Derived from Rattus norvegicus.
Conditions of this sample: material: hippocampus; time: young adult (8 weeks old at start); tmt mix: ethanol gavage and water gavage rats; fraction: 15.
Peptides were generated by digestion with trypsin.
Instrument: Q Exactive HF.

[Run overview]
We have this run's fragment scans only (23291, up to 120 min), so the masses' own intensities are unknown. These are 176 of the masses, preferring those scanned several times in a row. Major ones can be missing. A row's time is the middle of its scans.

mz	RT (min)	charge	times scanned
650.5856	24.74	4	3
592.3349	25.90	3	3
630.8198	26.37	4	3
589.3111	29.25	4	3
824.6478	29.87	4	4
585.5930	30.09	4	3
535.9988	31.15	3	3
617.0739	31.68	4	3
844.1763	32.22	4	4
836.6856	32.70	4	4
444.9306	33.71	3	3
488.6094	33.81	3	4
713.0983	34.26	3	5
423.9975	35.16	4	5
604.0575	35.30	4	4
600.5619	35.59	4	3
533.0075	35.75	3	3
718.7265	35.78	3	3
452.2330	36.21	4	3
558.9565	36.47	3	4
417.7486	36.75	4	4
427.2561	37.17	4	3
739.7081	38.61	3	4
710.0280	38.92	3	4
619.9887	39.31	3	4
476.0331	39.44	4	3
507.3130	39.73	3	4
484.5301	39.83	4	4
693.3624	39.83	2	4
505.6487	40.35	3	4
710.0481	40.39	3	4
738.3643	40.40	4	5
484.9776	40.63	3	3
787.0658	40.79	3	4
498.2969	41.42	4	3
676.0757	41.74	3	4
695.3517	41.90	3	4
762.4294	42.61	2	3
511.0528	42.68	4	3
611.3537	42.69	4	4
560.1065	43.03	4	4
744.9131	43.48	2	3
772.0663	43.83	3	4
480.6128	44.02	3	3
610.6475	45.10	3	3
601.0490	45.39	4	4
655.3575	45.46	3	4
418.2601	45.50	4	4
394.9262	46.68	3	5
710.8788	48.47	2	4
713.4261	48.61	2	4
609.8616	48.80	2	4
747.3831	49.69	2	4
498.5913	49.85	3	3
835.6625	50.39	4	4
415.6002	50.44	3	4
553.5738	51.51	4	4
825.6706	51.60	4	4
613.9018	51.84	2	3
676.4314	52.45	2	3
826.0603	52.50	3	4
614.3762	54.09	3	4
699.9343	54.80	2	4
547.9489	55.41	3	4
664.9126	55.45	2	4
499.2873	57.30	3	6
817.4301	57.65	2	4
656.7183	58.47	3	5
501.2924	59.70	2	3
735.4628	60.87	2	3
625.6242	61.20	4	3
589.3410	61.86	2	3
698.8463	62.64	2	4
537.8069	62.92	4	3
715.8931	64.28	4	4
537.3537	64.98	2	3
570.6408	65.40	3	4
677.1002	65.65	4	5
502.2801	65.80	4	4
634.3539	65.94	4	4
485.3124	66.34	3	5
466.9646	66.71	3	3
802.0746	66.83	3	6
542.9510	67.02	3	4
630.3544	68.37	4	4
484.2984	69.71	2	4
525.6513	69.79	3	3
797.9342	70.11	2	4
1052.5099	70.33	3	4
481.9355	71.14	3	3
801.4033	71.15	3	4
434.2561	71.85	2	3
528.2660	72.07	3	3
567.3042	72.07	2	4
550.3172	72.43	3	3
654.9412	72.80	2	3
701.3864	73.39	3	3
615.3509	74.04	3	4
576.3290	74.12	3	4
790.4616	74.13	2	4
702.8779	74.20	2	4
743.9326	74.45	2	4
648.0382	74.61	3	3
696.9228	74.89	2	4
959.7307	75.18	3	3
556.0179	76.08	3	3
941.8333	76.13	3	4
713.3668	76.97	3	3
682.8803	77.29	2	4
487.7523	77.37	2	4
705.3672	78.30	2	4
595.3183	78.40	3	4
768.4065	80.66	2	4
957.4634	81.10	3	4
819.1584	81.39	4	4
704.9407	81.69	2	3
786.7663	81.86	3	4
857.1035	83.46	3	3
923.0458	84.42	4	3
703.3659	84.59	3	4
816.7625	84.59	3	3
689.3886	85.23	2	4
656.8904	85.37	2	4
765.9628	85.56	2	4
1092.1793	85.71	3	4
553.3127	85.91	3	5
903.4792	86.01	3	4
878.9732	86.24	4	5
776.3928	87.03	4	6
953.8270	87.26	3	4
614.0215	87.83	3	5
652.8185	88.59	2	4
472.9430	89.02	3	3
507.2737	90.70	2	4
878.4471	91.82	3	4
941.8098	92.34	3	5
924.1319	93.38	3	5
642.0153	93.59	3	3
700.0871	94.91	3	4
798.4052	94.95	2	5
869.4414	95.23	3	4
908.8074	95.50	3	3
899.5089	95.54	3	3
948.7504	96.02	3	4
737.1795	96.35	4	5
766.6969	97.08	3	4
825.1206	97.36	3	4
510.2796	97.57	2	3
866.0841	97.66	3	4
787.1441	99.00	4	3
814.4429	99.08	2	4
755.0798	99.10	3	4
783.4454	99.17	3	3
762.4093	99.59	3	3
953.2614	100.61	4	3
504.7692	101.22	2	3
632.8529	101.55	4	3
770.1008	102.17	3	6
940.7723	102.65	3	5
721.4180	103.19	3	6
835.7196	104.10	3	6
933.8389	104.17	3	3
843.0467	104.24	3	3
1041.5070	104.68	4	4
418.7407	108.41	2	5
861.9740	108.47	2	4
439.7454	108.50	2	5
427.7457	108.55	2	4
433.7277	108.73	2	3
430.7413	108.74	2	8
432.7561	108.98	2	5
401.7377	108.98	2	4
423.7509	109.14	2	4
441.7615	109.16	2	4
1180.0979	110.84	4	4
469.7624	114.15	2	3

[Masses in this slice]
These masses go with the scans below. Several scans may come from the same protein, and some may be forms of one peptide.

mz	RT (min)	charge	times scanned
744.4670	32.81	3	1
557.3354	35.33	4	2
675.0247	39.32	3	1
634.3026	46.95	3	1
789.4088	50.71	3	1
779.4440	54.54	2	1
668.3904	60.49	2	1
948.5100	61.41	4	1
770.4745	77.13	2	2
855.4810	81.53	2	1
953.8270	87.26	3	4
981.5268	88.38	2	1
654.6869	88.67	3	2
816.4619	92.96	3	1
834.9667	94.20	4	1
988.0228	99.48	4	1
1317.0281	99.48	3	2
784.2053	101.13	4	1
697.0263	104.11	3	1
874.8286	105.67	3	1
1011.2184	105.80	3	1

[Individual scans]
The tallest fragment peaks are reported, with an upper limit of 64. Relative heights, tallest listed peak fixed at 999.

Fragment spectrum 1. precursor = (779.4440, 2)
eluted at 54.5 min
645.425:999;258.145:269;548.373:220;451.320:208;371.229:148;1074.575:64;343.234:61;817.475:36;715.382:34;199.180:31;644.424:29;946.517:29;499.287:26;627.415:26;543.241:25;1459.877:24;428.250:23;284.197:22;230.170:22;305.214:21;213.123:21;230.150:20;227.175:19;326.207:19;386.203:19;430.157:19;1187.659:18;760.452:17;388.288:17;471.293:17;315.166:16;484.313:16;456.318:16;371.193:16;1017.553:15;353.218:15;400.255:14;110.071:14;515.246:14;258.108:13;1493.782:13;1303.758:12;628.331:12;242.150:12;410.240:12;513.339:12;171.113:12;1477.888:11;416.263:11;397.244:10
First choice: SGIIIGAEGDPPK(+304.21) - 99%
Protein: Sodium/calcium exchanger 2 (Slc8a2, P48768)
Peaks accounted for: {"int. GI": 171.113, "int. II-CO": 199.180, "int. II": 227.175, "a(3)": 230.150, "int. IGA": 242.150, "int. GAE": 258.108, "b(3)": 258.145, "int. GII": 284.197, "whole tag": 305.214, "a(4)": 343.234, "b(4)-H2O": 353.218, "int. IGAE": 371.193, "b(4)": 371.229, "y(1)": 451.320, "a(5)": 456.318, "b(5)": 484.313, "y(2)": 548.373, "y(3)-H2O": 627.415, "y(3)": 645.425, "y(4)": 760.452, "y(5)": 817.475, "y(6)": 946.517, "y(7)": 1017.553, "y(8)": 1074.575, "y(9)": 1187.659}

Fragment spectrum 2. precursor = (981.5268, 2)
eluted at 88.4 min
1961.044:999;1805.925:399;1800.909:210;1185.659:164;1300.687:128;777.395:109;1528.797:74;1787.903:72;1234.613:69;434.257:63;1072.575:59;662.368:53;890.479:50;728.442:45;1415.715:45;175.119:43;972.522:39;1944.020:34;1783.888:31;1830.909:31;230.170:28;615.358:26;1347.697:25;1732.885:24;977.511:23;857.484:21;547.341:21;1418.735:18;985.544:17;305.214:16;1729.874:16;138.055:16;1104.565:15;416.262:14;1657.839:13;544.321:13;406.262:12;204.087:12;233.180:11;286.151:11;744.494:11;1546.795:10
First choice: (+304.21)-ELDDISQEIAQLQR - 99%
Protein: Epidermal growth factor receptor pathway substrate 15-like 1 (Eps15l1, A0A0G2QC53)
Peaks accounted for: {"y(1)": 175.119, "y(2)-NH3": 286.151, "whole tag": 305.214, "a(1)": 406.262, "y(3)": 416.262, "b(1)": 434.257, "y(4)": 544.321, "b(2)": 547.341, "y(5)": 615.358, "b(3)": 662.368, "y(6)": 728.442, "b(4)": 777.395, "y(7)": 857.484, "b(5)": 890.479, "p-H2O²⁺": 972.522, "b(6)": 977.511, "y(8)": 985.544, "y(9)": 1072.575, "y(10)": 1185.659, "b(8)": 1234.613, "y(11)": 1300.687, "b(9)": 1347.697, "y(12)": 1415.715, "b(10)": 1418.735, "y(13)": 1528.797, "b(11)": 1546.795}

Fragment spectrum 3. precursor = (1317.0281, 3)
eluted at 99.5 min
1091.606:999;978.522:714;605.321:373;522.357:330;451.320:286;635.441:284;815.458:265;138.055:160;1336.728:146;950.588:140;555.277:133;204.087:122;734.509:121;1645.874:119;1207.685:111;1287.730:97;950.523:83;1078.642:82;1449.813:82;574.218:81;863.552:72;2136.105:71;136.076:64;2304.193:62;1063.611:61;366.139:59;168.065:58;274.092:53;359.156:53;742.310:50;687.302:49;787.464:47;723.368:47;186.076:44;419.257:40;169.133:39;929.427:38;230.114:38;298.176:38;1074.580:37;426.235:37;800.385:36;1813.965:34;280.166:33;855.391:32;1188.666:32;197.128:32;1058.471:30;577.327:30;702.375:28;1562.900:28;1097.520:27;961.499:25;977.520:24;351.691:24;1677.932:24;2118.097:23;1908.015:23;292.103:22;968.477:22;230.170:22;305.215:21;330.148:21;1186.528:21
First choice: (+304.21)-NGEPLYIPVTQEPAPMTEDLLEEQSEVLAK(+304.21) - 99%
Protein: Rab3 GTPase-activating protein catalytic subunit (Rab3gap1, F1LP59)
Peaks accounted for: {"imm(Y)": 136.076, "int. PV-CO": 169.133, "int. PV": 197.128, "int. TQ": 230.114, "int. PVT-H2O": 280.166, "int. PVT": 298.176, "whole tag": 305.215, "int. PMT": 330.148, "int. TQE": 359.156, "b(1)": 419.257, "int. PVTQ": 426.235, "y(1)": 451.320, "y(2)": 522.357, "int. PVTQE": 555.277, "int. PMTED": 574.218, "a(3)": 577.327, "b(3)": 605.321, "y(3)": 635.441, "int. PMTEDL": 687.302, "b(4)": 702.375, "y(4)": 734.509, "a(5)": 787.464, "b(5)": 815.458, "y(5)": 863.552, "a(6)": 950.523, "y(6)": 950.588, "b(6)-NH3": 961.499, "b(6)": 978.522, "a(7)": 1063.611, "b(7)-NH3": 1074.580, "y(7)": 1078.642, "b(7)": 1091.606, "b(8)": 1188.666, "y(8)": 1207.685, "b(9)": 1287.730, "y(9)": 1336.728, "y(10)": 1449.813, "y(11)": 1562.900, "b(12)": 1645.874, "y(12)": 1677.932, "b(14)": 1813.965, "y(14)": 1908.015, "y(16)-H2O": 2118.097, "y(16)": 2136.105, "y(18)": 2304.193}

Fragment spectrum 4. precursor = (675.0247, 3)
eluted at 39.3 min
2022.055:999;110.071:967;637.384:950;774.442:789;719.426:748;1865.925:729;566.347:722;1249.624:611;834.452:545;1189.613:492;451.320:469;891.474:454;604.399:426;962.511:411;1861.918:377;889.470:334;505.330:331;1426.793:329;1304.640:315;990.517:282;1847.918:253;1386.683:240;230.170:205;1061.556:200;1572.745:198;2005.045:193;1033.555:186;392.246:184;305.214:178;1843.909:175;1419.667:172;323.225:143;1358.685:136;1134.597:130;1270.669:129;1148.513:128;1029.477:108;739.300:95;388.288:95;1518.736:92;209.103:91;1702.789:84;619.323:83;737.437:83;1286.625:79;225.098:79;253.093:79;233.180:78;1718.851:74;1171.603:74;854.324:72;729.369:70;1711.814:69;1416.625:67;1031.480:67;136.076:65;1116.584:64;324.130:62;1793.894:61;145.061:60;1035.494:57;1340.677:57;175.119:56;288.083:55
First choice: (+304.21)-SLVDN(+0.98)GAATDHADK(+304.21) - 99%
Protein: Protein TANC2 (Tanc2, F1LTE0)
Peaks accounted for: {"imm(H)": 110.071, "int. HA": 209.103, "int. DH-CO": 225.098, "int. DH": 253.093, "int. DN(+0.98)G": 288.083, "whole tag": 305.214, "int. DHA": 324.130, "b(1)": 392.246, "y(1)": 451.320, "b(2)": 505.330, "y(2)": 566.347, "b(3)": 604.399, "y(3)": 637.384, "b(4)": 719.426, "b(12)²⁺": 729.369, "y(4)": 774.442, "b(5)": 834.452, "y(5)": 889.470, "b(6)": 891.474, "b(7)": 962.511, "y(6)": 990.517, "b(8)": 1033.555, "y(7)": 1061.556, "b(9)-H2O": 1116.584, "b(9)": 1134.597, "y(9)-H2O": 1171.603, "y(9)": 1189.613, "b(10)": 1249.624, "y(10)-H2O": 1286.625, "y(10)": 1304.640, "a(11)": 1358.685, "b(11)": 1386.683, "y(11)": 1419.667, "y(12)": 1518.736, "b(13)": 1572.745}

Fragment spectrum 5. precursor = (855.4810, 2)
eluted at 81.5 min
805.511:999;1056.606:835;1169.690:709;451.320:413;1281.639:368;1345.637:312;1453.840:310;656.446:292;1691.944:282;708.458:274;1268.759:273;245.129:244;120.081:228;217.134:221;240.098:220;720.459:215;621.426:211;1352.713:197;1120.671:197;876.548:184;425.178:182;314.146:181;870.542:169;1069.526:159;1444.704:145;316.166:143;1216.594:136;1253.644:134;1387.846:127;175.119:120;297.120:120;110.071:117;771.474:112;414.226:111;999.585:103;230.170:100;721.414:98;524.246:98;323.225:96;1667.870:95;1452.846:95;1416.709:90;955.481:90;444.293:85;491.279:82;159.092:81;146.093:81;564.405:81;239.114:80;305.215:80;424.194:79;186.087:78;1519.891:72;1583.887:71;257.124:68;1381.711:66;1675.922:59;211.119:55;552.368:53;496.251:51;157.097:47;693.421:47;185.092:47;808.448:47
First choice: QQGQVLGEVDLVGIVR - 99%
Protein: Surfeit locus protein 1 (Surf4, A0A8L2UMZ7)
Peaks accounted for: {"y(1)": 175.119, "b(2)-H2O": 239.114, "b(2)-NH3": 240.098, "b(2)": 257.124, "b(3)-NH3": 297.120, "b(3)": 314.146, "b(4)-H2O": 424.194, "b(4)-NH3": 425.178, "y(4)": 444.293, "b(5)-NH3": 524.246, "y(6)": 656.446, "y(7)": 771.474, "y(8)": 870.542, "y(9)": 999.585, "y(10)": 1056.606, "y(11)": 1169.690, "y(12)": 1268.759, "y(14)": 1453.840}

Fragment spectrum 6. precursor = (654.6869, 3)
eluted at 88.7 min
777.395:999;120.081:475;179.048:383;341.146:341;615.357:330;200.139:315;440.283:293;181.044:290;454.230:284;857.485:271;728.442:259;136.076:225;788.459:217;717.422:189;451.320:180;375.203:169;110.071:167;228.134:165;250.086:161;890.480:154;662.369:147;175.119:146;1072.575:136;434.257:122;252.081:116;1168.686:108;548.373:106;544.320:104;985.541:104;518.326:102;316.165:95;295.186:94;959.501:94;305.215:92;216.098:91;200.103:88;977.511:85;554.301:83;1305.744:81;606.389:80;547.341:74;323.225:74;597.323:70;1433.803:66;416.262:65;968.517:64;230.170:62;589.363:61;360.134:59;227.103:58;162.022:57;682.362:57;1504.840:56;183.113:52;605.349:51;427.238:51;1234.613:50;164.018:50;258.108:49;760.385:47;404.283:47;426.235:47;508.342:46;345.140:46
Same neutral mass as scan 2, at another charge and at about the same time. The peaks in common include scan 2's y(1), y(3), y(4), y(5), y(6), y(7), y(8) and y(9).
First choice: (+304.21)-ELDDISQEIAQLQR - 99%
Protein: Epidermal growth factor receptor pathway substrate 15-like 1 (Eps15l1, A0A0G2QC53)
Peaks accounted for: {"y(1)": 175.119, "whole tag": 305.215, "int. SQE": 345.140, "y(3)": 416.262, "b(1)": 434.257, "y(4)": 544.320, "b(2)": 547.341, "y(5)": 615.357, "b(3)": 662.369, "y(6)": 728.442, "b(4)": 777.395, "y(7)": 857.485, "b(5)": 890.480, "b(6)-H2O": 959.501, "y(8)-NH3": 968.517, "b(6)": 977.511, "y(8)": 985.541, "y(9)": 1072.575, "b(8)": 1234.613}

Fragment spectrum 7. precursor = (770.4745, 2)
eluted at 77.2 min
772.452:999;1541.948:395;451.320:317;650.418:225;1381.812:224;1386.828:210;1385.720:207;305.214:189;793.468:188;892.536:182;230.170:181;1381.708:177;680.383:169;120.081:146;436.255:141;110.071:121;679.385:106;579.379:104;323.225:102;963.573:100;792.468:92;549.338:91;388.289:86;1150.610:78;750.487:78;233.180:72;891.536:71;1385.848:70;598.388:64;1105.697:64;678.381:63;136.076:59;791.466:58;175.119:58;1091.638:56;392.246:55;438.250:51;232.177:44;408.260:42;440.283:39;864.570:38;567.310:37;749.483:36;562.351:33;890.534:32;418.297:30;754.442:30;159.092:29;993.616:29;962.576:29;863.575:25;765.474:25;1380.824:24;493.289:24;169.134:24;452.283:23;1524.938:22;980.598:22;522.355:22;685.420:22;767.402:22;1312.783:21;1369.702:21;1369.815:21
First choice: (+304.21)-MLELVAQK(+304.21) - 99%
Protein: UBX domain-containing protein 1 (Ubxn1, Q499N6)
Peaks accounted for: {"whole tag": 305.214, "a(1)": 408.260, "b(1)": 436.255, "y(1)": 451.320, "b(2)": 549.338, "y(2)-NH3": 562.351, "y(2)": 579.379, "y(3)": 650.418, "b(3)": 678.381, "y(4)": 749.483, "b(4)": 791.466, "b(5)": 890.534}

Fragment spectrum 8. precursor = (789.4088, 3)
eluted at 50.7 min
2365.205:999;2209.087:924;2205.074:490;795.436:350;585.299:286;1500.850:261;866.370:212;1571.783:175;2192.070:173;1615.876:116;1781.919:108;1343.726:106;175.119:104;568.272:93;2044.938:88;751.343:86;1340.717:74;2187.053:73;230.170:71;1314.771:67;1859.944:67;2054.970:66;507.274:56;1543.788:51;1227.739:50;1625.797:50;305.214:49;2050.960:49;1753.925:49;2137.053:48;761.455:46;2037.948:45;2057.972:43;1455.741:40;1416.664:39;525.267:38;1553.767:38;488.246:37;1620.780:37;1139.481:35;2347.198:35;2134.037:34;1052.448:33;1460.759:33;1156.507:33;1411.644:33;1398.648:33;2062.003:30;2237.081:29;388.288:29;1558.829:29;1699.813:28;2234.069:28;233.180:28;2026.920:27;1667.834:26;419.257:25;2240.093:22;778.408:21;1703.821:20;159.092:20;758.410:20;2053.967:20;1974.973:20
First choice: (+304.21)-SDEDDWSK(+304.21)PLPPSER - 99%
Protein: RNA helicase (Ddx3x, D4ADE8)
Peaks accounted for: {"imm(W)": 159.092, "y(1)": 175.119, "whole tag": 305.214, "y(4)": 488.246, "b(2)": 507.274, "y(5)-NH3": 568.272, "y(5)": 585.299, "b(4)": 751.343, "y(7)-NH3": 778.408, "y(7)": 795.436, "b(5)": 866.370, "b(6)": 1052.448, "b(7)": 1139.481, "y(8)": 1227.739, "y(9)": 1314.771, "y(10)": 1500.850, "a(8)": 1543.788, "b(8)-H2O": 1553.767, "b(8)": 1571.783, "y(11)": 1615.876, "a(10)": 1753.925, "b(10)": 1781.919, "y(13)": 1859.944, "y(14)": 1974.973}

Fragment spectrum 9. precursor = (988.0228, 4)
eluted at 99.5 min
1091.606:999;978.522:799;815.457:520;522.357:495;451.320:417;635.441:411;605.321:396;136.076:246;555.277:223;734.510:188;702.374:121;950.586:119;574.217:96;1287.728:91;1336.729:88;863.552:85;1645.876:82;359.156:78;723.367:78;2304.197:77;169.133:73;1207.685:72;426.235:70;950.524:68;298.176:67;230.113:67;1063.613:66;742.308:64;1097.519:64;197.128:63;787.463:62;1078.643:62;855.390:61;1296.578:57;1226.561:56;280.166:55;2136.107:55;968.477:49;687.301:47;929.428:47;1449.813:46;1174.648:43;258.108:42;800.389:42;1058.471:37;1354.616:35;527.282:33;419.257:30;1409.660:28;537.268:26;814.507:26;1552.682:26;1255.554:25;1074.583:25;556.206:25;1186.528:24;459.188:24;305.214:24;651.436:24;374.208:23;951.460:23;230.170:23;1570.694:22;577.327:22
The same neutral mass as scan 3, at another charge and at about the same time. Recurring here: that scan's y(5), y(6), y(7), y(8), y(9), y(10), y(16) and y(18).
First choice: (+304.21)-NGEPLYIPVTQEPAPMTEDLLEEQSEVLAK(+304.21) - 99%
Protein: Rab3 GTPase-activating protein catalytic subunit (Rab3gap1, F1LP59)
Peaks accounted for: {"imm(Y)": 136.076, "int. PV-CO": 169.133, "int. PV": 197.128, "int. TQ": 230.113, "int. QE": 258.108, "int. PVT-H2O": 280.166, "int. PVT": 298.176, "whole tag": 305.214, "int. TQE": 359.156, "int. PLY": 374.208, "b(1)": 419.257, "int. PVTQ": 426.235, "y(1)": 451.320, "int. PMTE": 459.188, "y(2)": 522.357, "int. PVTQE": 555.277, "int. PMTED": 574.217, "a(3)": 577.327, "b(3)": 605.321, "y(3)": 635.441, "int. PMTEDL": 687.301, "b(4)": 702.374, "y(4)": 734.510, "a(5)": 787.463, "b(5)": 815.457, "y(5)": 863.552, "a(6)": 950.524, "y(6)": 950.586, "b(6)": 978.522, "a(7)": 1063.613, "b(7)-NH3": 1074.583, "y(7)": 1078.643, "b(7)": 1091.606, "y(8)": 1207.685, "b(9)": 1287.728, "y(9)": 1336.729, "y(10)": 1449.813, "b(12)": 1645.876, "y(16)": 2136.107, "y(18)": 2304.197}

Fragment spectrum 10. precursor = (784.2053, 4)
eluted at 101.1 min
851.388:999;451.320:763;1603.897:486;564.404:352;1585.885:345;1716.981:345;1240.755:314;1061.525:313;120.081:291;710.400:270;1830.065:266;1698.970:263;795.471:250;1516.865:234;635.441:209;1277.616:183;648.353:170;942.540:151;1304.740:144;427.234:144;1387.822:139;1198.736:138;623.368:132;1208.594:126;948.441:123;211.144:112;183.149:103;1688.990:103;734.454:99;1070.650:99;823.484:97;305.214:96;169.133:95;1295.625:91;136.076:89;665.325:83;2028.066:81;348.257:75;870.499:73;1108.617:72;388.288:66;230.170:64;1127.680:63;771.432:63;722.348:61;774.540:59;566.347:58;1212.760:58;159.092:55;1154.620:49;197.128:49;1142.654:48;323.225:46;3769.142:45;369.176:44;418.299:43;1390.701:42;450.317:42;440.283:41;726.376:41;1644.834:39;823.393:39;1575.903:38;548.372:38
First choice: (+304.21)-AK(+304.21)FDGIFESLLPVN(+0.98)GLLSGDK(+304.21) - 90%
Protein: Epidermal growth factor receptor pathway substrate 15-like 1 (Eps15l1, A0A0G2QC53)
Peaks accounted for: {"imm(F)": 120.081, "int. PV-CO": 169.133, "int. LP-CO": 183.149, "int. PV": 197.128, "int. LP": 211.144, "whole tag": 305.214, "a(1)": 348.257, "int. PVN(+0.98)G": 369.176, "y(1)": 451.320, "y(2)": 566.347, "y(3)": 623.368, "y(4)": 710.400, "y(5)": 823.484, "b(4)": 1070.650, "y(8)": 1108.617, "b(5)": 1127.680, "y(19)-H2O²⁺": 1154.620, "a(6)": 1212.760, "b(6)": 1240.755, "y(10)": 1304.740, "b(7)": 1387.822, "b(8)": 1516.865, "a(9)": 1575.903, "b(9)-H2O": 1585.885, "b(9)": 1603.897, "a(10)": 1688.990, "b(10)-H2O": 1698.970, "b(10)": 1716.981, "b(11)": 1830.065}

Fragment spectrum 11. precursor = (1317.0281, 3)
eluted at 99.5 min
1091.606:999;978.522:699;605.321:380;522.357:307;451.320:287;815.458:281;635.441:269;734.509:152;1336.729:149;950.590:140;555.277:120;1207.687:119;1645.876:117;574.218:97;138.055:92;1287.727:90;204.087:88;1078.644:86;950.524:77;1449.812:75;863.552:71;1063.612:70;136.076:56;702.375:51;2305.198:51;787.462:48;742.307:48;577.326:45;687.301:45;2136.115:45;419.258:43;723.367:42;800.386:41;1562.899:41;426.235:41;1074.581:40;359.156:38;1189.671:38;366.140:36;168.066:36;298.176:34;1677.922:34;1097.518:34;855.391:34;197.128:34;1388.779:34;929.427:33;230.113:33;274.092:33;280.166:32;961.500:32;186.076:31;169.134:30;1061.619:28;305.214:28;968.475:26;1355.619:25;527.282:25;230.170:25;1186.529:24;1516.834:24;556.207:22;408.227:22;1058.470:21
The same precursor as scan 3 and at about the same time. The peaks in common include scan 3's y(6), y(7), y(8), y(9), y(10), y(11), y(12) and y(16).
First choice: (+304.21)-NGEPLYIPVTQEPAPMTEDLLEEQSEVLAK(+304.21) - 99%
Protein: Rab3 GTPase-activating protein catalytic subunit (Rab3gap1, F1LP59)
Peaks accounted for: {"imm(Y)": 136.076, "int. PV-CO": 169.134, "int. PV": 197.128, "int. TQ": 230.113, "int. PVT-H2O": 280.166, "int. PVT": 298.176, "whole tag": 305.214, "int. TQE": 359.156, "b(1)": 419.258, "int. PVTQ": 426.235, "y(1)": 451.320, "y(2)": 522.357, "int. PVTQE": 555.277, "int. PMTED": 574.218, "a(3)": 577.326, "b(3)": 605.321, "y(3)": 635.441, "int. PMTEDL": 687.301, "b(4)": 702.375, "y(4)": 734.509, "a(5)": 787.462, "b(5)": 815.458, "y(5)": 863.552, "a(6)": 950.524, "y(6)": 950.590, "b(6)-NH3": 961.500, "b(6)": 978.522, "y(7)-NH3": 1061.619, "a(7)": 1063.612, "b(7)-NH3": 1074.581, "y(7)": 1078.644, "b(7)": 1091.606, "y(8)-H2O": 1189.671, "y(8)": 1207.687, "b(9)": 1287.727, "y(9)": 1336.729, "b(10)": 1388.779, "y(10)": 1449.812, "b(11)": 1516.834, "y(11)": 1562.899, "b(12)": 1645.876, "y(12)": 1677.922, "y(16)": 2136.115}

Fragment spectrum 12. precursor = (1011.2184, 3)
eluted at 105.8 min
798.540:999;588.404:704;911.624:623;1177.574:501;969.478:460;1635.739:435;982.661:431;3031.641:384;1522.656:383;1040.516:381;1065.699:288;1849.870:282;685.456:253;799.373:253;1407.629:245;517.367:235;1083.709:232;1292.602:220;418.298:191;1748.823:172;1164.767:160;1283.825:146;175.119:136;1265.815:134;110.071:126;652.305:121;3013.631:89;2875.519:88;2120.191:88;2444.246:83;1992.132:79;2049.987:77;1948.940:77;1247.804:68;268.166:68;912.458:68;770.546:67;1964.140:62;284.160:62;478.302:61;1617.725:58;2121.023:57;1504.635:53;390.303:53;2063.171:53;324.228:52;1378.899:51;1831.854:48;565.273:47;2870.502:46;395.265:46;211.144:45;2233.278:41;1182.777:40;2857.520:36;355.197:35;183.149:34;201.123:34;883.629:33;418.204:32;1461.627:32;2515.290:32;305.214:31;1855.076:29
First choice: (+304.21)-LVAPLLATVTILDDDHAGIFSFQDR - 99%
Protein: Sodium/calcium exchanger 2 (Slc8a2, P48768)
Peaks accounted for: {"imm(H)": 110.071, "y(1)": 175.119, "int. PL-CO": 183.149, "int. TV": 201.123, "int. PL": 211.144, "int. VAP": 268.166, "whole tag": 305.214, "int. PLL": 324.228, "a(1)": 390.303, "int. APLL": 395.265, "y(3)": 418.204, "b(1)": 418.298, "b(2)": 517.367, "y(4)": 565.273, "b(3)": 588.404, "y(5)": 652.305, "b(4)": 685.456, "a(5)": 770.546, "b(5)": 798.540, "y(6)": 799.373, "a(6)": 883.629, "b(6)": 911.624, "y(7)": 912.458, "y(8)": 969.478, "b(7)": 982.661, "y(9)": 1040.516, "b(8)-H2O": 1065.699, "b(8)": 1083.709, "b(9)-H2O": 1164.767, "y(10)": 1177.574, "b(9)": 1182.777, "b(10)-H2O": 1265.815, "b(10)": 1283.825, "y(11)": 1292.602, "b(11)-H2O": 1378.899, "y(12)": 1407.629, "y(13)-H2O": 1504.635, "y(13)": 1522.656, "y(14)-H2O": 1617.725, "y(14)": 1635.739, "y(15)": 1748.823, "y(16)-H2O": 1831.854, "y(16)": 1849.870, "b(15)": 1855.076, "y(17)": 1948.940, "a(16)": 1964.140, "b(16)": 1992.132, "y(18)": 2049.987, "b(17)": 2063.171, "b(18)": 2120.191, "y(19)": 2121.023, "b(19)": 2233.278, "y(22)": 2444.246, "y(23)": 2515.290, "b(24)": 2857.520, "p": 3031.641}

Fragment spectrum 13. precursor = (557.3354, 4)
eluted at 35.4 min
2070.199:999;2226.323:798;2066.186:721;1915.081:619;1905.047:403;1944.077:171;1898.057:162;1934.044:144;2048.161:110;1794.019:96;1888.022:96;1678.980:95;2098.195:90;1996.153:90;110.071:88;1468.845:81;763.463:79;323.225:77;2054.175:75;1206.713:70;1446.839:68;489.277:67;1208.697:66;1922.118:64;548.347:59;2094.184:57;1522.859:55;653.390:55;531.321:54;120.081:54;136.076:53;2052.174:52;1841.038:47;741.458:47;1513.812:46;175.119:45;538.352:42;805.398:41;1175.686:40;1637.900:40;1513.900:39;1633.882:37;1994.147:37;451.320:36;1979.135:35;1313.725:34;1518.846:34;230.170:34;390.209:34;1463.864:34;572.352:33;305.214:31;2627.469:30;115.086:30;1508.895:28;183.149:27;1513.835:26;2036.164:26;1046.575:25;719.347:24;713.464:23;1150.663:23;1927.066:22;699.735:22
First choice: (+304.21)-SRPIYVSTVRPQSK(+304.21) - 90%
Protein: VWFA and cache domain-containing protein 1 (Cachd1, A0A8I6A388)
Peaks accounted for: {"imm(Y)": 136.076, "whole tag": 305.214, "y(1)": 451.320, "b(2)-NH3": 531.321, "y(2)": 538.352, "b(2)": 548.347, "y(9)²⁺": 653.390, "b(4)-NH3": 741.458, "y(4)": 763.463, "y(8)": 1206.713, "b(8)": 1208.697, "b(10)-NH3": 1446.839, "b(10)": 1463.864, "y(10)": 1468.845, "y(12)": 1678.980, "p": 2226.323}

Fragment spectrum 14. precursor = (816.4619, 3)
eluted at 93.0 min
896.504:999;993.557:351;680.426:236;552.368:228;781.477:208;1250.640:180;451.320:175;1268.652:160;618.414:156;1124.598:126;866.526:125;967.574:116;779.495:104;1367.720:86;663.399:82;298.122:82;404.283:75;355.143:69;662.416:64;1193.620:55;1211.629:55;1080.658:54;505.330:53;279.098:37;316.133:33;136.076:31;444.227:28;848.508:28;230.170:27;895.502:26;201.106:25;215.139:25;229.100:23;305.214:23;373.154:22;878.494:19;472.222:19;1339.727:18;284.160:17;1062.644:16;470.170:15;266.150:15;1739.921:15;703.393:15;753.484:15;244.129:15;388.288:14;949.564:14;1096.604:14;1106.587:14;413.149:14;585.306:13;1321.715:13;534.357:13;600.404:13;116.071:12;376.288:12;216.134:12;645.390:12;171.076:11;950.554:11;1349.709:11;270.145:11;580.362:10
First choice: (+304.21)-VTLYDPMSGVLTSVQTK(+304.21) - 99%
Protein: E3 ubiquitin-protein ligase NEDD4 (Nedd4, Q62940)
Peaks accounted for: {"imm(Y)": 136.076, "int. PM-CO": 201.106, "int. TL": 215.139, "int. PM": 229.100, "int. SGV": 244.129, "int. YD": 279.098, "int. PMS-H2O": 298.122, "whole tag": 305.214, "int. PMS": 316.133, "int. PMSG": 373.154, "a(1)": 376.288, "b(1)": 404.283, "y(1)": 451.320, "int. PMSGV": 472.222, "b(2)": 505.330, "y(2)-H2O": 534.357, "y(2)": 552.368, "int. PMSGVL": 585.306, "b(3)-H2O": 600.404, "b(3)": 618.414, "y(3)-H2O": 662.416, "y(3)-NH3": 663.399, "y(3)": 680.426, "a(4)": 753.484, "y(4)": 779.495, "b(4)": 781.477, "y(5)-H2O": 848.508, "y(5)": 866.526, "b(5)-H2O": 878.494, "b(5)": 896.504, "y(6)-H2O": 949.564, "y(6)-NH3": 950.554, "y(6)": 967.574, "b(6)": 993.557, "y(7)-H2O": 1062.644, "y(7)": 1080.658, "a(7)": 1096.604, "b(7)-H2O": 1106.587, "b(7)": 1124.598, "b(8)-H2O": 1193.620, "b(8)": 1211.629, "b(9)-H2O": 1250.640, "b(9)": 1268.652, "a(10)": 1339.727, "b(10)-H2O": 1349.709, "b(10)": 1367.720}

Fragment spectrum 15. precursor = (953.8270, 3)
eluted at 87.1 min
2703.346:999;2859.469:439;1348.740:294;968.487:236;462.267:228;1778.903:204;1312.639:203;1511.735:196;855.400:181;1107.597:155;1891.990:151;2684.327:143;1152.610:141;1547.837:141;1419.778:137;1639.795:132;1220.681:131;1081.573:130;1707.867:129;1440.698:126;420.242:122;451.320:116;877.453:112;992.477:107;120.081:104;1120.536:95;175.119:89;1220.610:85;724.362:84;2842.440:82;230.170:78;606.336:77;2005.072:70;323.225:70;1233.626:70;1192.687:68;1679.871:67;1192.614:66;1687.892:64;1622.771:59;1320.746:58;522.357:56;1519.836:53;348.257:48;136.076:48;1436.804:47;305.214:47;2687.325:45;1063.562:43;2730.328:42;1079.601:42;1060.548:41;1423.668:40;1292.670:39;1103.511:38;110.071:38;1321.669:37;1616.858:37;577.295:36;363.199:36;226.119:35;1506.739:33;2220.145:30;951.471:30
First choice: FQYIFEGLGHLISC(+57.02)ILINGAQYFR - 60%
Protein: Exocyst complex component 4 (Exoc4, Q62824), if the peptide is right
Peaks accounted for: {"imm(H)": 110.071, "imm(F)": 120.081, "imm(Y)": 136.076, "y(1)": 175.119, "y(7)": 855.400, "y(8)-NH3": 951.471, "y(8)": 968.487, "y(9)": 1081.573, "y(22)²⁺": 1292.670, "b(15)": 1778.903, "b(16)": 1891.990, "b(17)": 2005.072, "p": 2859.469}

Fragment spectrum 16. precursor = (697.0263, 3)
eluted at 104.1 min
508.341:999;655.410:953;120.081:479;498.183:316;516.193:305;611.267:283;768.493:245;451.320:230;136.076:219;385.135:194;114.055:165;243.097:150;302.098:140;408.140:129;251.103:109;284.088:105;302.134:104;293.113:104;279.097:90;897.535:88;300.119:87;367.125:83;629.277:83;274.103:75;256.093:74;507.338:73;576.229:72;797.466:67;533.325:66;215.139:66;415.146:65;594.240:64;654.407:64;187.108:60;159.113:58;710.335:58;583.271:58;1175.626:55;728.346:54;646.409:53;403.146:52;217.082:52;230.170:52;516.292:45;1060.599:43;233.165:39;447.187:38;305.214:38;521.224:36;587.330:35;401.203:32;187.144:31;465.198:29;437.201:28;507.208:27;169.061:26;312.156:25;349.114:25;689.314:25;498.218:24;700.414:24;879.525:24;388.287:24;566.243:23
First choice: (+42.01)-AEGDTLVSVDYEIFGK(+304.21) - 99%
Protein: acylphosphatase (Acyp1, A0A0G2K899)
Peaks accounted for: {"b(1)": 114.055, "imm(F)": 120.081, "imm(Y)": 136.076, "int. VS-CO": 159.113, "int. VS": 187.108, "int. TL-CO": 187.144, "int. TL": 215.139, "int. DT": 217.082, "b(2)": 243.097, "int. DY-CO": 251.103, "int. GDT-H2O": 256.093, "int. GDT": 274.103, "int. DY": 279.097, "int. EGD-H2O": 284.088, "int. YE": 293.113, "b(3)": 300.119, "int. EGD": 302.098, "int. SVD": 302.134, "whole tag": 305.214, "int. VSVD": 401.203, "int. EGDT": 403.146, "int. DYE": 408.140, "b(4)": 415.146, "y(1)": 451.320, "int. SVDY": 465.198, "b(5)-H2O": 498.183, "int. VDYE": 507.208, "y(2)": 508.341, "b(5)": 516.193, "int. DYEI": 521.224, "b(6)-H2O": 611.267, "b(6)": 629.277, "y(3)": 655.410, "b(7)-H2O": 710.335, "b(7)": 728.346, "y(4)": 768.493, "y(5)-H2O": 879.525, "y(5)": 897.535, "y(6)": 1060.599, "y(7)": 1175.626}

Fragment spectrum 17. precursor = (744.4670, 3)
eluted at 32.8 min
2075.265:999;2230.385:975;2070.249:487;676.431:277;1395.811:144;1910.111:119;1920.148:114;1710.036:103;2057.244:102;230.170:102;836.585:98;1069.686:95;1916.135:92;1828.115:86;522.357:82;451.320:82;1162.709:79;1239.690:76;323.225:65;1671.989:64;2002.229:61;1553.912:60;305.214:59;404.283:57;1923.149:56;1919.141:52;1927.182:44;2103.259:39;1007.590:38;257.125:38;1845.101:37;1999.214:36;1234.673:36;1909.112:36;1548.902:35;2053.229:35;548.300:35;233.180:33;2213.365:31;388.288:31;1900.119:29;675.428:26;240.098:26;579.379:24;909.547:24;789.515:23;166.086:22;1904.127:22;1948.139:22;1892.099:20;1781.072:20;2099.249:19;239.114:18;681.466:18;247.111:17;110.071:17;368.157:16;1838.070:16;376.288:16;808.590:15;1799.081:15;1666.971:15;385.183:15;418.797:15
First choice: (+304.21)-VK(+304.21)PNDK(+304.21)DAK(+304.21) - 99%
Protein: Serine/threonine-protein phosphatase 5 (Ppp5c, P53042)
Peaks accounted for: {"whole tag": 305.214, "a(1)": 376.288, "b(1)": 404.283, "b(2)²⁺": 418.797, "y(1)": 451.320, "y(2)": 522.357, "a(2)": 808.590, "b(2)": 836.585, "y(4)": 1069.686, "b(5)": 1162.709, "y(7)": 1395.811, "b(7)": 1710.036, "b(8)": 1781.072, "y(8)": 1828.115}

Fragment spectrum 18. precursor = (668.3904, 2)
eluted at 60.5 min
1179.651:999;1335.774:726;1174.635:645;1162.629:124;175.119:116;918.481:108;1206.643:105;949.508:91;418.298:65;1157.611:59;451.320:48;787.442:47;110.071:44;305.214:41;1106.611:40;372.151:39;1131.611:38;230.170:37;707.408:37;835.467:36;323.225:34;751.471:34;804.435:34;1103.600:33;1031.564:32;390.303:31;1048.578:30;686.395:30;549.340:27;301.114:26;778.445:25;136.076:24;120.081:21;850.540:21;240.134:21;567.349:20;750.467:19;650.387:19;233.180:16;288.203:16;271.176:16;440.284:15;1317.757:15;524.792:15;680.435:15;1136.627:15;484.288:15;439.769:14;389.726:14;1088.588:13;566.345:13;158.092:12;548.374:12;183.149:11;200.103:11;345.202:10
First choice: (+304.21)-LMTGAGNVLR - 99%
Protein: Sodium/calcium exchanger 2 (Slc8a2, P48768)
Peaks accounted for: {"y(1)-NH3": 158.092, "y(1)": 175.119, "y(2)-NH3": 271.176, "y(2)": 288.203, "whole tag": 305.214, "a(1)": 390.303, "b(1)": 418.298, "y(4)-NH3": 484.288, "b(2)": 549.340, "b(3)": 650.387, "y(7)": 686.395, "b(4)": 707.408, "b(5)": 778.445, "y(8)": 787.442, "b(6)": 835.467, "y(9)": 918.481, "b(7)": 949.508, "b(8)": 1048.578, "p": 1335.774}

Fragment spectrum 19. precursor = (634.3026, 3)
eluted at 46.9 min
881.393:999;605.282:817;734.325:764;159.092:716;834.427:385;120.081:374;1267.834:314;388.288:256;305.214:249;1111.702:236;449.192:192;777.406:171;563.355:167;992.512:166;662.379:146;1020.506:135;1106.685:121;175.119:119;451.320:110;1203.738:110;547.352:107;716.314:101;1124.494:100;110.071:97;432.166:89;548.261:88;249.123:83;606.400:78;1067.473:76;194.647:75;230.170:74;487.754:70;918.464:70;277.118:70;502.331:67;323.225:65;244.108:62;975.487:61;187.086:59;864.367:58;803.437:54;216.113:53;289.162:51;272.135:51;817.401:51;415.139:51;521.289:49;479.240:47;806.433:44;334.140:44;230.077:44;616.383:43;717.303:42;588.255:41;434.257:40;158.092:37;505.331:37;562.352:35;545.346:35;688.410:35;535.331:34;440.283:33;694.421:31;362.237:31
First choice: K(+304.21)NDDGWFEGVC(+57.02)NR - 90% / (+304.21)-KNDDGWFEGVC(+57.02)NR - 5%
Protein: Abl interactor 1 (Abi1, Q9QZM5)
Fragments explained for the leading candidate: {"imm(F)": 120.081, "y(1)-NH3": 158.092, "imm(W)": 159.092, "y(1)": 175.119, "int. GW-CO": 216.113, "int. ND": 230.077, "int. GW": 244.108, "int. FE-CO": 249.123, "y(2)-NH3": 272.135, "int. FE": 277.118, "y(2)": 289.162, "whole tag": 305.214, "int. FEG": 334.140, "y(3)-NH3": 432.166, "y(3)": 449.192, "b(2)": 547.352, "y(4)": 548.261, "y(5)-NH3": 588.255, "y(5)": 605.282, "b(3)": 662.379, "y(6)-H2O": 716.314, "y(6)-NH3": 717.303, "y(6)": 734.325, "b(4)": 777.406, "a(5)": 806.433, "b(5)-NH3": 817.401, "b(5)": 834.427, "y(7)-NH3": 864.367, "y(7)": 881.393, "a(6)": 992.512, "b(6)": 1020.506, "y(8)": 1067.473, "y(9)": 1124.494}

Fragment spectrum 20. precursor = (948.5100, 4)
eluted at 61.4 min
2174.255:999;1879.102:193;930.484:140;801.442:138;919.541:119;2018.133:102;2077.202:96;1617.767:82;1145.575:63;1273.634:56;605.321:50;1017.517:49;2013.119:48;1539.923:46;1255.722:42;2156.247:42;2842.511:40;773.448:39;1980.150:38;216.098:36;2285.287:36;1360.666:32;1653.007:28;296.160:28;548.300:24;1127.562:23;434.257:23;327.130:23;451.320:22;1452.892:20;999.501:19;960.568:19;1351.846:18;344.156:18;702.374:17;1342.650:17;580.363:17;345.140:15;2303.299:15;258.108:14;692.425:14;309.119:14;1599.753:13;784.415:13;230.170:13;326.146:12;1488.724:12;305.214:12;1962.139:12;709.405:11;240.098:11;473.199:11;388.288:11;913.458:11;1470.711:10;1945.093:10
First choice: (+304.21)-ENGPVESQQSQEPPTPELSTK(+304.21)PLEEK(+304.21) - 99%
Protein: Calmin (Clmn, A0A8I5ZQ75)
Peaks accounted for: {"int. SQ": 216.098, "int. QE-H2O": 240.098, "int. QE": 258.108, "int. PPT": 296.160, "whole tag": 305.214, "int. SQQ-H2O": 326.146, "int. ESQ-H2O": 327.130, "int. SQQ": 344.156, "int. ESQ": 345.140, "b(1)": 434.257, "y(1)": 451.320, "int. ESQQ": 473.199, "b(2)": 548.300, "y(2)": 580.363, "b(3)": 605.321, "b(4)": 702.374, "y(3)": 709.405, "a(5)": 773.448, "b(5)-NH3": 784.415, "b(5)": 801.442, "b(6)-NH3": 913.458, "y(5)": 919.541, "b(6)": 930.484, "int. PELSTK(+304.21)": 960.568, "b(7)-H2O": 999.501, "b(7)": 1017.517, "b(8)-H2O": 1127.562, "b(8)": 1145.575, "b(9)": 1273.634, "b(10)-H2O": 1342.650, "y(6)": 1351.846, "b(10)": 1360.666, "y(7)": 1452.892, "b(11)-H2O": 1470.711, "b(11)": 1488.724, "y(8)": 1539.923, "b(12)-H2O": 1599.753, "b(12)": 1617.767, "y(9)": 1653.007, "y(11)": 1879.102, "y(12)-H2O": 1962.139, "y(12)": 1980.150, "y(13)": 2077.202, "y(14)-H2O": 2156.247, "y(14)": 2174.255, "y(15)-H2O": 2285.287, "y(15)": 2303.299}

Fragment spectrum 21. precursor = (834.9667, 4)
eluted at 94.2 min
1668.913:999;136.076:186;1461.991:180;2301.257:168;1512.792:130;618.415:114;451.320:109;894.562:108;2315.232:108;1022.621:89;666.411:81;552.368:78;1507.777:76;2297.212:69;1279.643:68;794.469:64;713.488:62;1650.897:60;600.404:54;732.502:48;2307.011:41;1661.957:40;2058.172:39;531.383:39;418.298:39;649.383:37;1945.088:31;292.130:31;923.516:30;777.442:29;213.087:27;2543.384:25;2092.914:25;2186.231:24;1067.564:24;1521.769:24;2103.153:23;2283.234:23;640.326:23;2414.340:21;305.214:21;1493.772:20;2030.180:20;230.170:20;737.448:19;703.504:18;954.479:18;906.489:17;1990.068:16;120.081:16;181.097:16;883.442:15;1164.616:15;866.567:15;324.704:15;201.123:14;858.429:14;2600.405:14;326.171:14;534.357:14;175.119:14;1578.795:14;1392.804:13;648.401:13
First choice: (+304.21)-LLSLYQPDLASRPWIQDIEGANTK(+304.21) - 99%
Protein: Semaphorin 4B (Sema4b, F1LSV0)
Peaks accounted for: {"imm(Y)": 136.076, "int. LS": 201.123, "int. PD": 213.087, "int. YQ": 292.130, "whole tag": 305.214, "y(3)-H2O²⁺": 324.704, "int. PDL": 326.171, "b(1)": 418.298, "y(1)": 451.320, "b(2)": 531.383, "y(2)-H2O": 534.357, "y(2)": 552.368, "b(3)-H2O": 600.404, "b(3)": 618.415, "y(3)-H2O": 648.401, "y(3)-NH3": 649.383, "y(3)": 666.411, "b(4)-H2O": 713.488, "y(4)": 737.448, "y(5)-NH3": 777.442, "y(5)": 794.469, "a(5)": 866.567, "b(5)": 894.562, "y(6)-NH3": 906.489, "y(6)": 923.516, "b(6)": 1022.621, "b(12)": 1661.957, "b(14)": 1945.088, "y(15)": 1990.068, "a(15)": 2030.180, "b(15)": 2058.172, "y(16)": 2103.153, "b(16)": 2186.231, "b(17)-H2O": 2283.234, "y(18)-H2O": 2297.212, "b(17)": 2301.257, "y(18)": 2315.232, "b(18)": 2414.340, "b(19)": 2543.384, "b(20)": 2600.405}

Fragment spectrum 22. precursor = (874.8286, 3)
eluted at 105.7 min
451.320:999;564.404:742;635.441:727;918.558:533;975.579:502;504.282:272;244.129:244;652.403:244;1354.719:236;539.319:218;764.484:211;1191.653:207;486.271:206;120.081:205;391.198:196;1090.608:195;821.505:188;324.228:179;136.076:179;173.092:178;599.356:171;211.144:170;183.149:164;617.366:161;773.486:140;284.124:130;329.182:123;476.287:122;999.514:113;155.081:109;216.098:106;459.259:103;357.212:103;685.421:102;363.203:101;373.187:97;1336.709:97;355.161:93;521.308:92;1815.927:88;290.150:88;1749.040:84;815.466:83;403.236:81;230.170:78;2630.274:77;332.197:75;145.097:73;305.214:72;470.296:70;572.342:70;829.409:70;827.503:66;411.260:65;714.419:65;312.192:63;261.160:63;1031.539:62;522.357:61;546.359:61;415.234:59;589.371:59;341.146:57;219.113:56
First choice: TAAFLLPILSQIYTDGPGEALK(+304.21) - 99%
Protein: a variant or close relative of RNA helicase (Ddx3x, D4ADE8)
Peaks accounted for: {"imm(F)": 120.081, "imm(Y)": 136.076, "a(2)": 145.097, "b(2)-H2O": 155.081, "b(2)": 173.092, "int. LP-CO": 183.149, "int. LP": 211.144, "int. SQ": 216.098, "int. AF": 219.113, "b(3)": 244.129, "int. FL": 261.160, "int. PGE": 284.124, "int. AAF": 290.150, "whole tag": 305.214, "int. LLP": 324.228, "int. LSQ": 329.182, "int. AFL": 332.197, "int. GPGE": 341.146, "int. PGEA": 355.161, "a(4)": 363.203, "b(4)-H2O": 373.187, "b(4)": 391.198, "int. AAFL": 403.236, "y(5)²⁺": 411.260, "y(1)": 451.320, "a(5)": 476.287, "b(5)-H2O": 486.271, "b(5)": 504.282, "int. PILSQ": 539.319, "y(2)": 564.404, "a(6)": 589.371, "b(6)-H2O": 599.356, "b(6)": 617.366, "y(3)": 635.441, "int. PILSQI": 652.403, "b(7)": 714.419, "y(4)": 764.484, "y(5)": 821.505, "b(8)": 827.503, "y(6)": 918.558, "y(7)": 975.579, "y(8)": 1090.608, "y(9)": 1191.653, "y(10)-H2O": 1336.709, "y(10)": 1354.719}

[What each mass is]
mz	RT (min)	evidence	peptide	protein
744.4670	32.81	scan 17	(+304.21)-VK(+304.21)PNDK(+304.21)DAK(+304.21)	Ppp5c
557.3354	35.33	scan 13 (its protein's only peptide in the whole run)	(+304.21)-SRPIYVSTVRPQSK(+304.21)	Cachd1 (rests on one peptide)
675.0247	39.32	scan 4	(+304.21)-SLVDN(+0.98)GAATDHADK(+304.21)	Tanc2
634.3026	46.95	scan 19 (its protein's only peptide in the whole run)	K(+304.21)NDDGWFEGVC(+57.02)NR (site uncertain)	Abi1 (rests on one peptide)
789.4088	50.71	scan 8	(+304.21)-SDEDDWSK(+304.21)PLPPSER	Ddx3x
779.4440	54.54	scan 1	SGIIIGAEGDPPK(+304.21)	Slc8a2
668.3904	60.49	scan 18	(+304.21)-LMTGAGNVLR	Slc8a2
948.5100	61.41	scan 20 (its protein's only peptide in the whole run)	(+304.21)-ENGPVESQQSQEPPTPELSTK(+304.21)PLEEK(+304.21)	Clmn (rests on one peptide)
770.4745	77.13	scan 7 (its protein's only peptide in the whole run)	(+304.21)-MLELVAQK(+304.21)	Ubxn1 (rests on one peptide)
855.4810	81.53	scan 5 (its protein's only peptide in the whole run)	QQGQVLGEVDLVGIVR	Surf4 (rests on one peptide)
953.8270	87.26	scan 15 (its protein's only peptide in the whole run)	FQYIFEGLGHLISC(+57.02)ILINGAQYFR (uncertain)	Exoc4, if the peptide is right (rests on one peptide)
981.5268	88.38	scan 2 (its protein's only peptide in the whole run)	(+304.21)-ELDDISQEIAQLQR	Eps15l1 (rests on one peptide)
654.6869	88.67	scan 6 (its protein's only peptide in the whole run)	(+304.21)-ELDDISQEIAQLQR	Eps15l1 (rests on one peptide)
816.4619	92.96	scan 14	(+304.21)-VTLYDPMSGVLTSVQTK(+304.21)	Nedd4
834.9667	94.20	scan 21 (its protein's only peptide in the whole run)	(+304.21)-LLSLYQPDLASRPWIQDIEGANTK(+304.21)	Sema4b (rests on one peptide)
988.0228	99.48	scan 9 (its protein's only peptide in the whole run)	(+304.21)-NGEPLYIPVTQEPAPMTEDLLEEQSEVLAK(+304.21)	Rab3gap1 (rests on one peptide)
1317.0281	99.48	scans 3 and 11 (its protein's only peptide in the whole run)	(+304.21)-NGEPLYIPVTQEPAPMTEDLLEEQSEVLAK(+304.21)	Rab3gap1 (rests on one peptide)
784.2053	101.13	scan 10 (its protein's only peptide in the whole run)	(+304.21)-AK(+304.21)FDGIFESLLPVN(+0.98)GLLSGDK(+304.21)	Eps15l1 (rests on one peptide)
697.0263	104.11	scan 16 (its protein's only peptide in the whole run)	(+42.01)-AEGDTLVSVDYEIFGK(+304.21)	Acyp1 (rests on one peptide)
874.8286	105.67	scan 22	TAAFLLPILSQIYTDGPGEALK(+304.21)	a variant or close relative of Ddx3x
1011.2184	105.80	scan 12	(+304.21)-LVAPLLATVTILDDDHAGIFSFQDR	Slc8a2

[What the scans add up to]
- Scans 1, 12 and 18: 3 peptides of Sodium/calcium exchanger 2 (Slc8a2, P48768). These scans cover residues 266-278, 360-369 and 506-530 of its 921 residues.
- Scans 2, 6 and 10: 2 peptides of Epidermal growth factor receptor pathway substrate 15-like 1 (Eps15l1, A0A0G2QC53). These scans cover residues 129-149 and 385-398 of its 878 residues.
- Scans 8 and 22: 2 peptides of RNA helicase (Ddx3x, D4ADE8) or of its close relatives.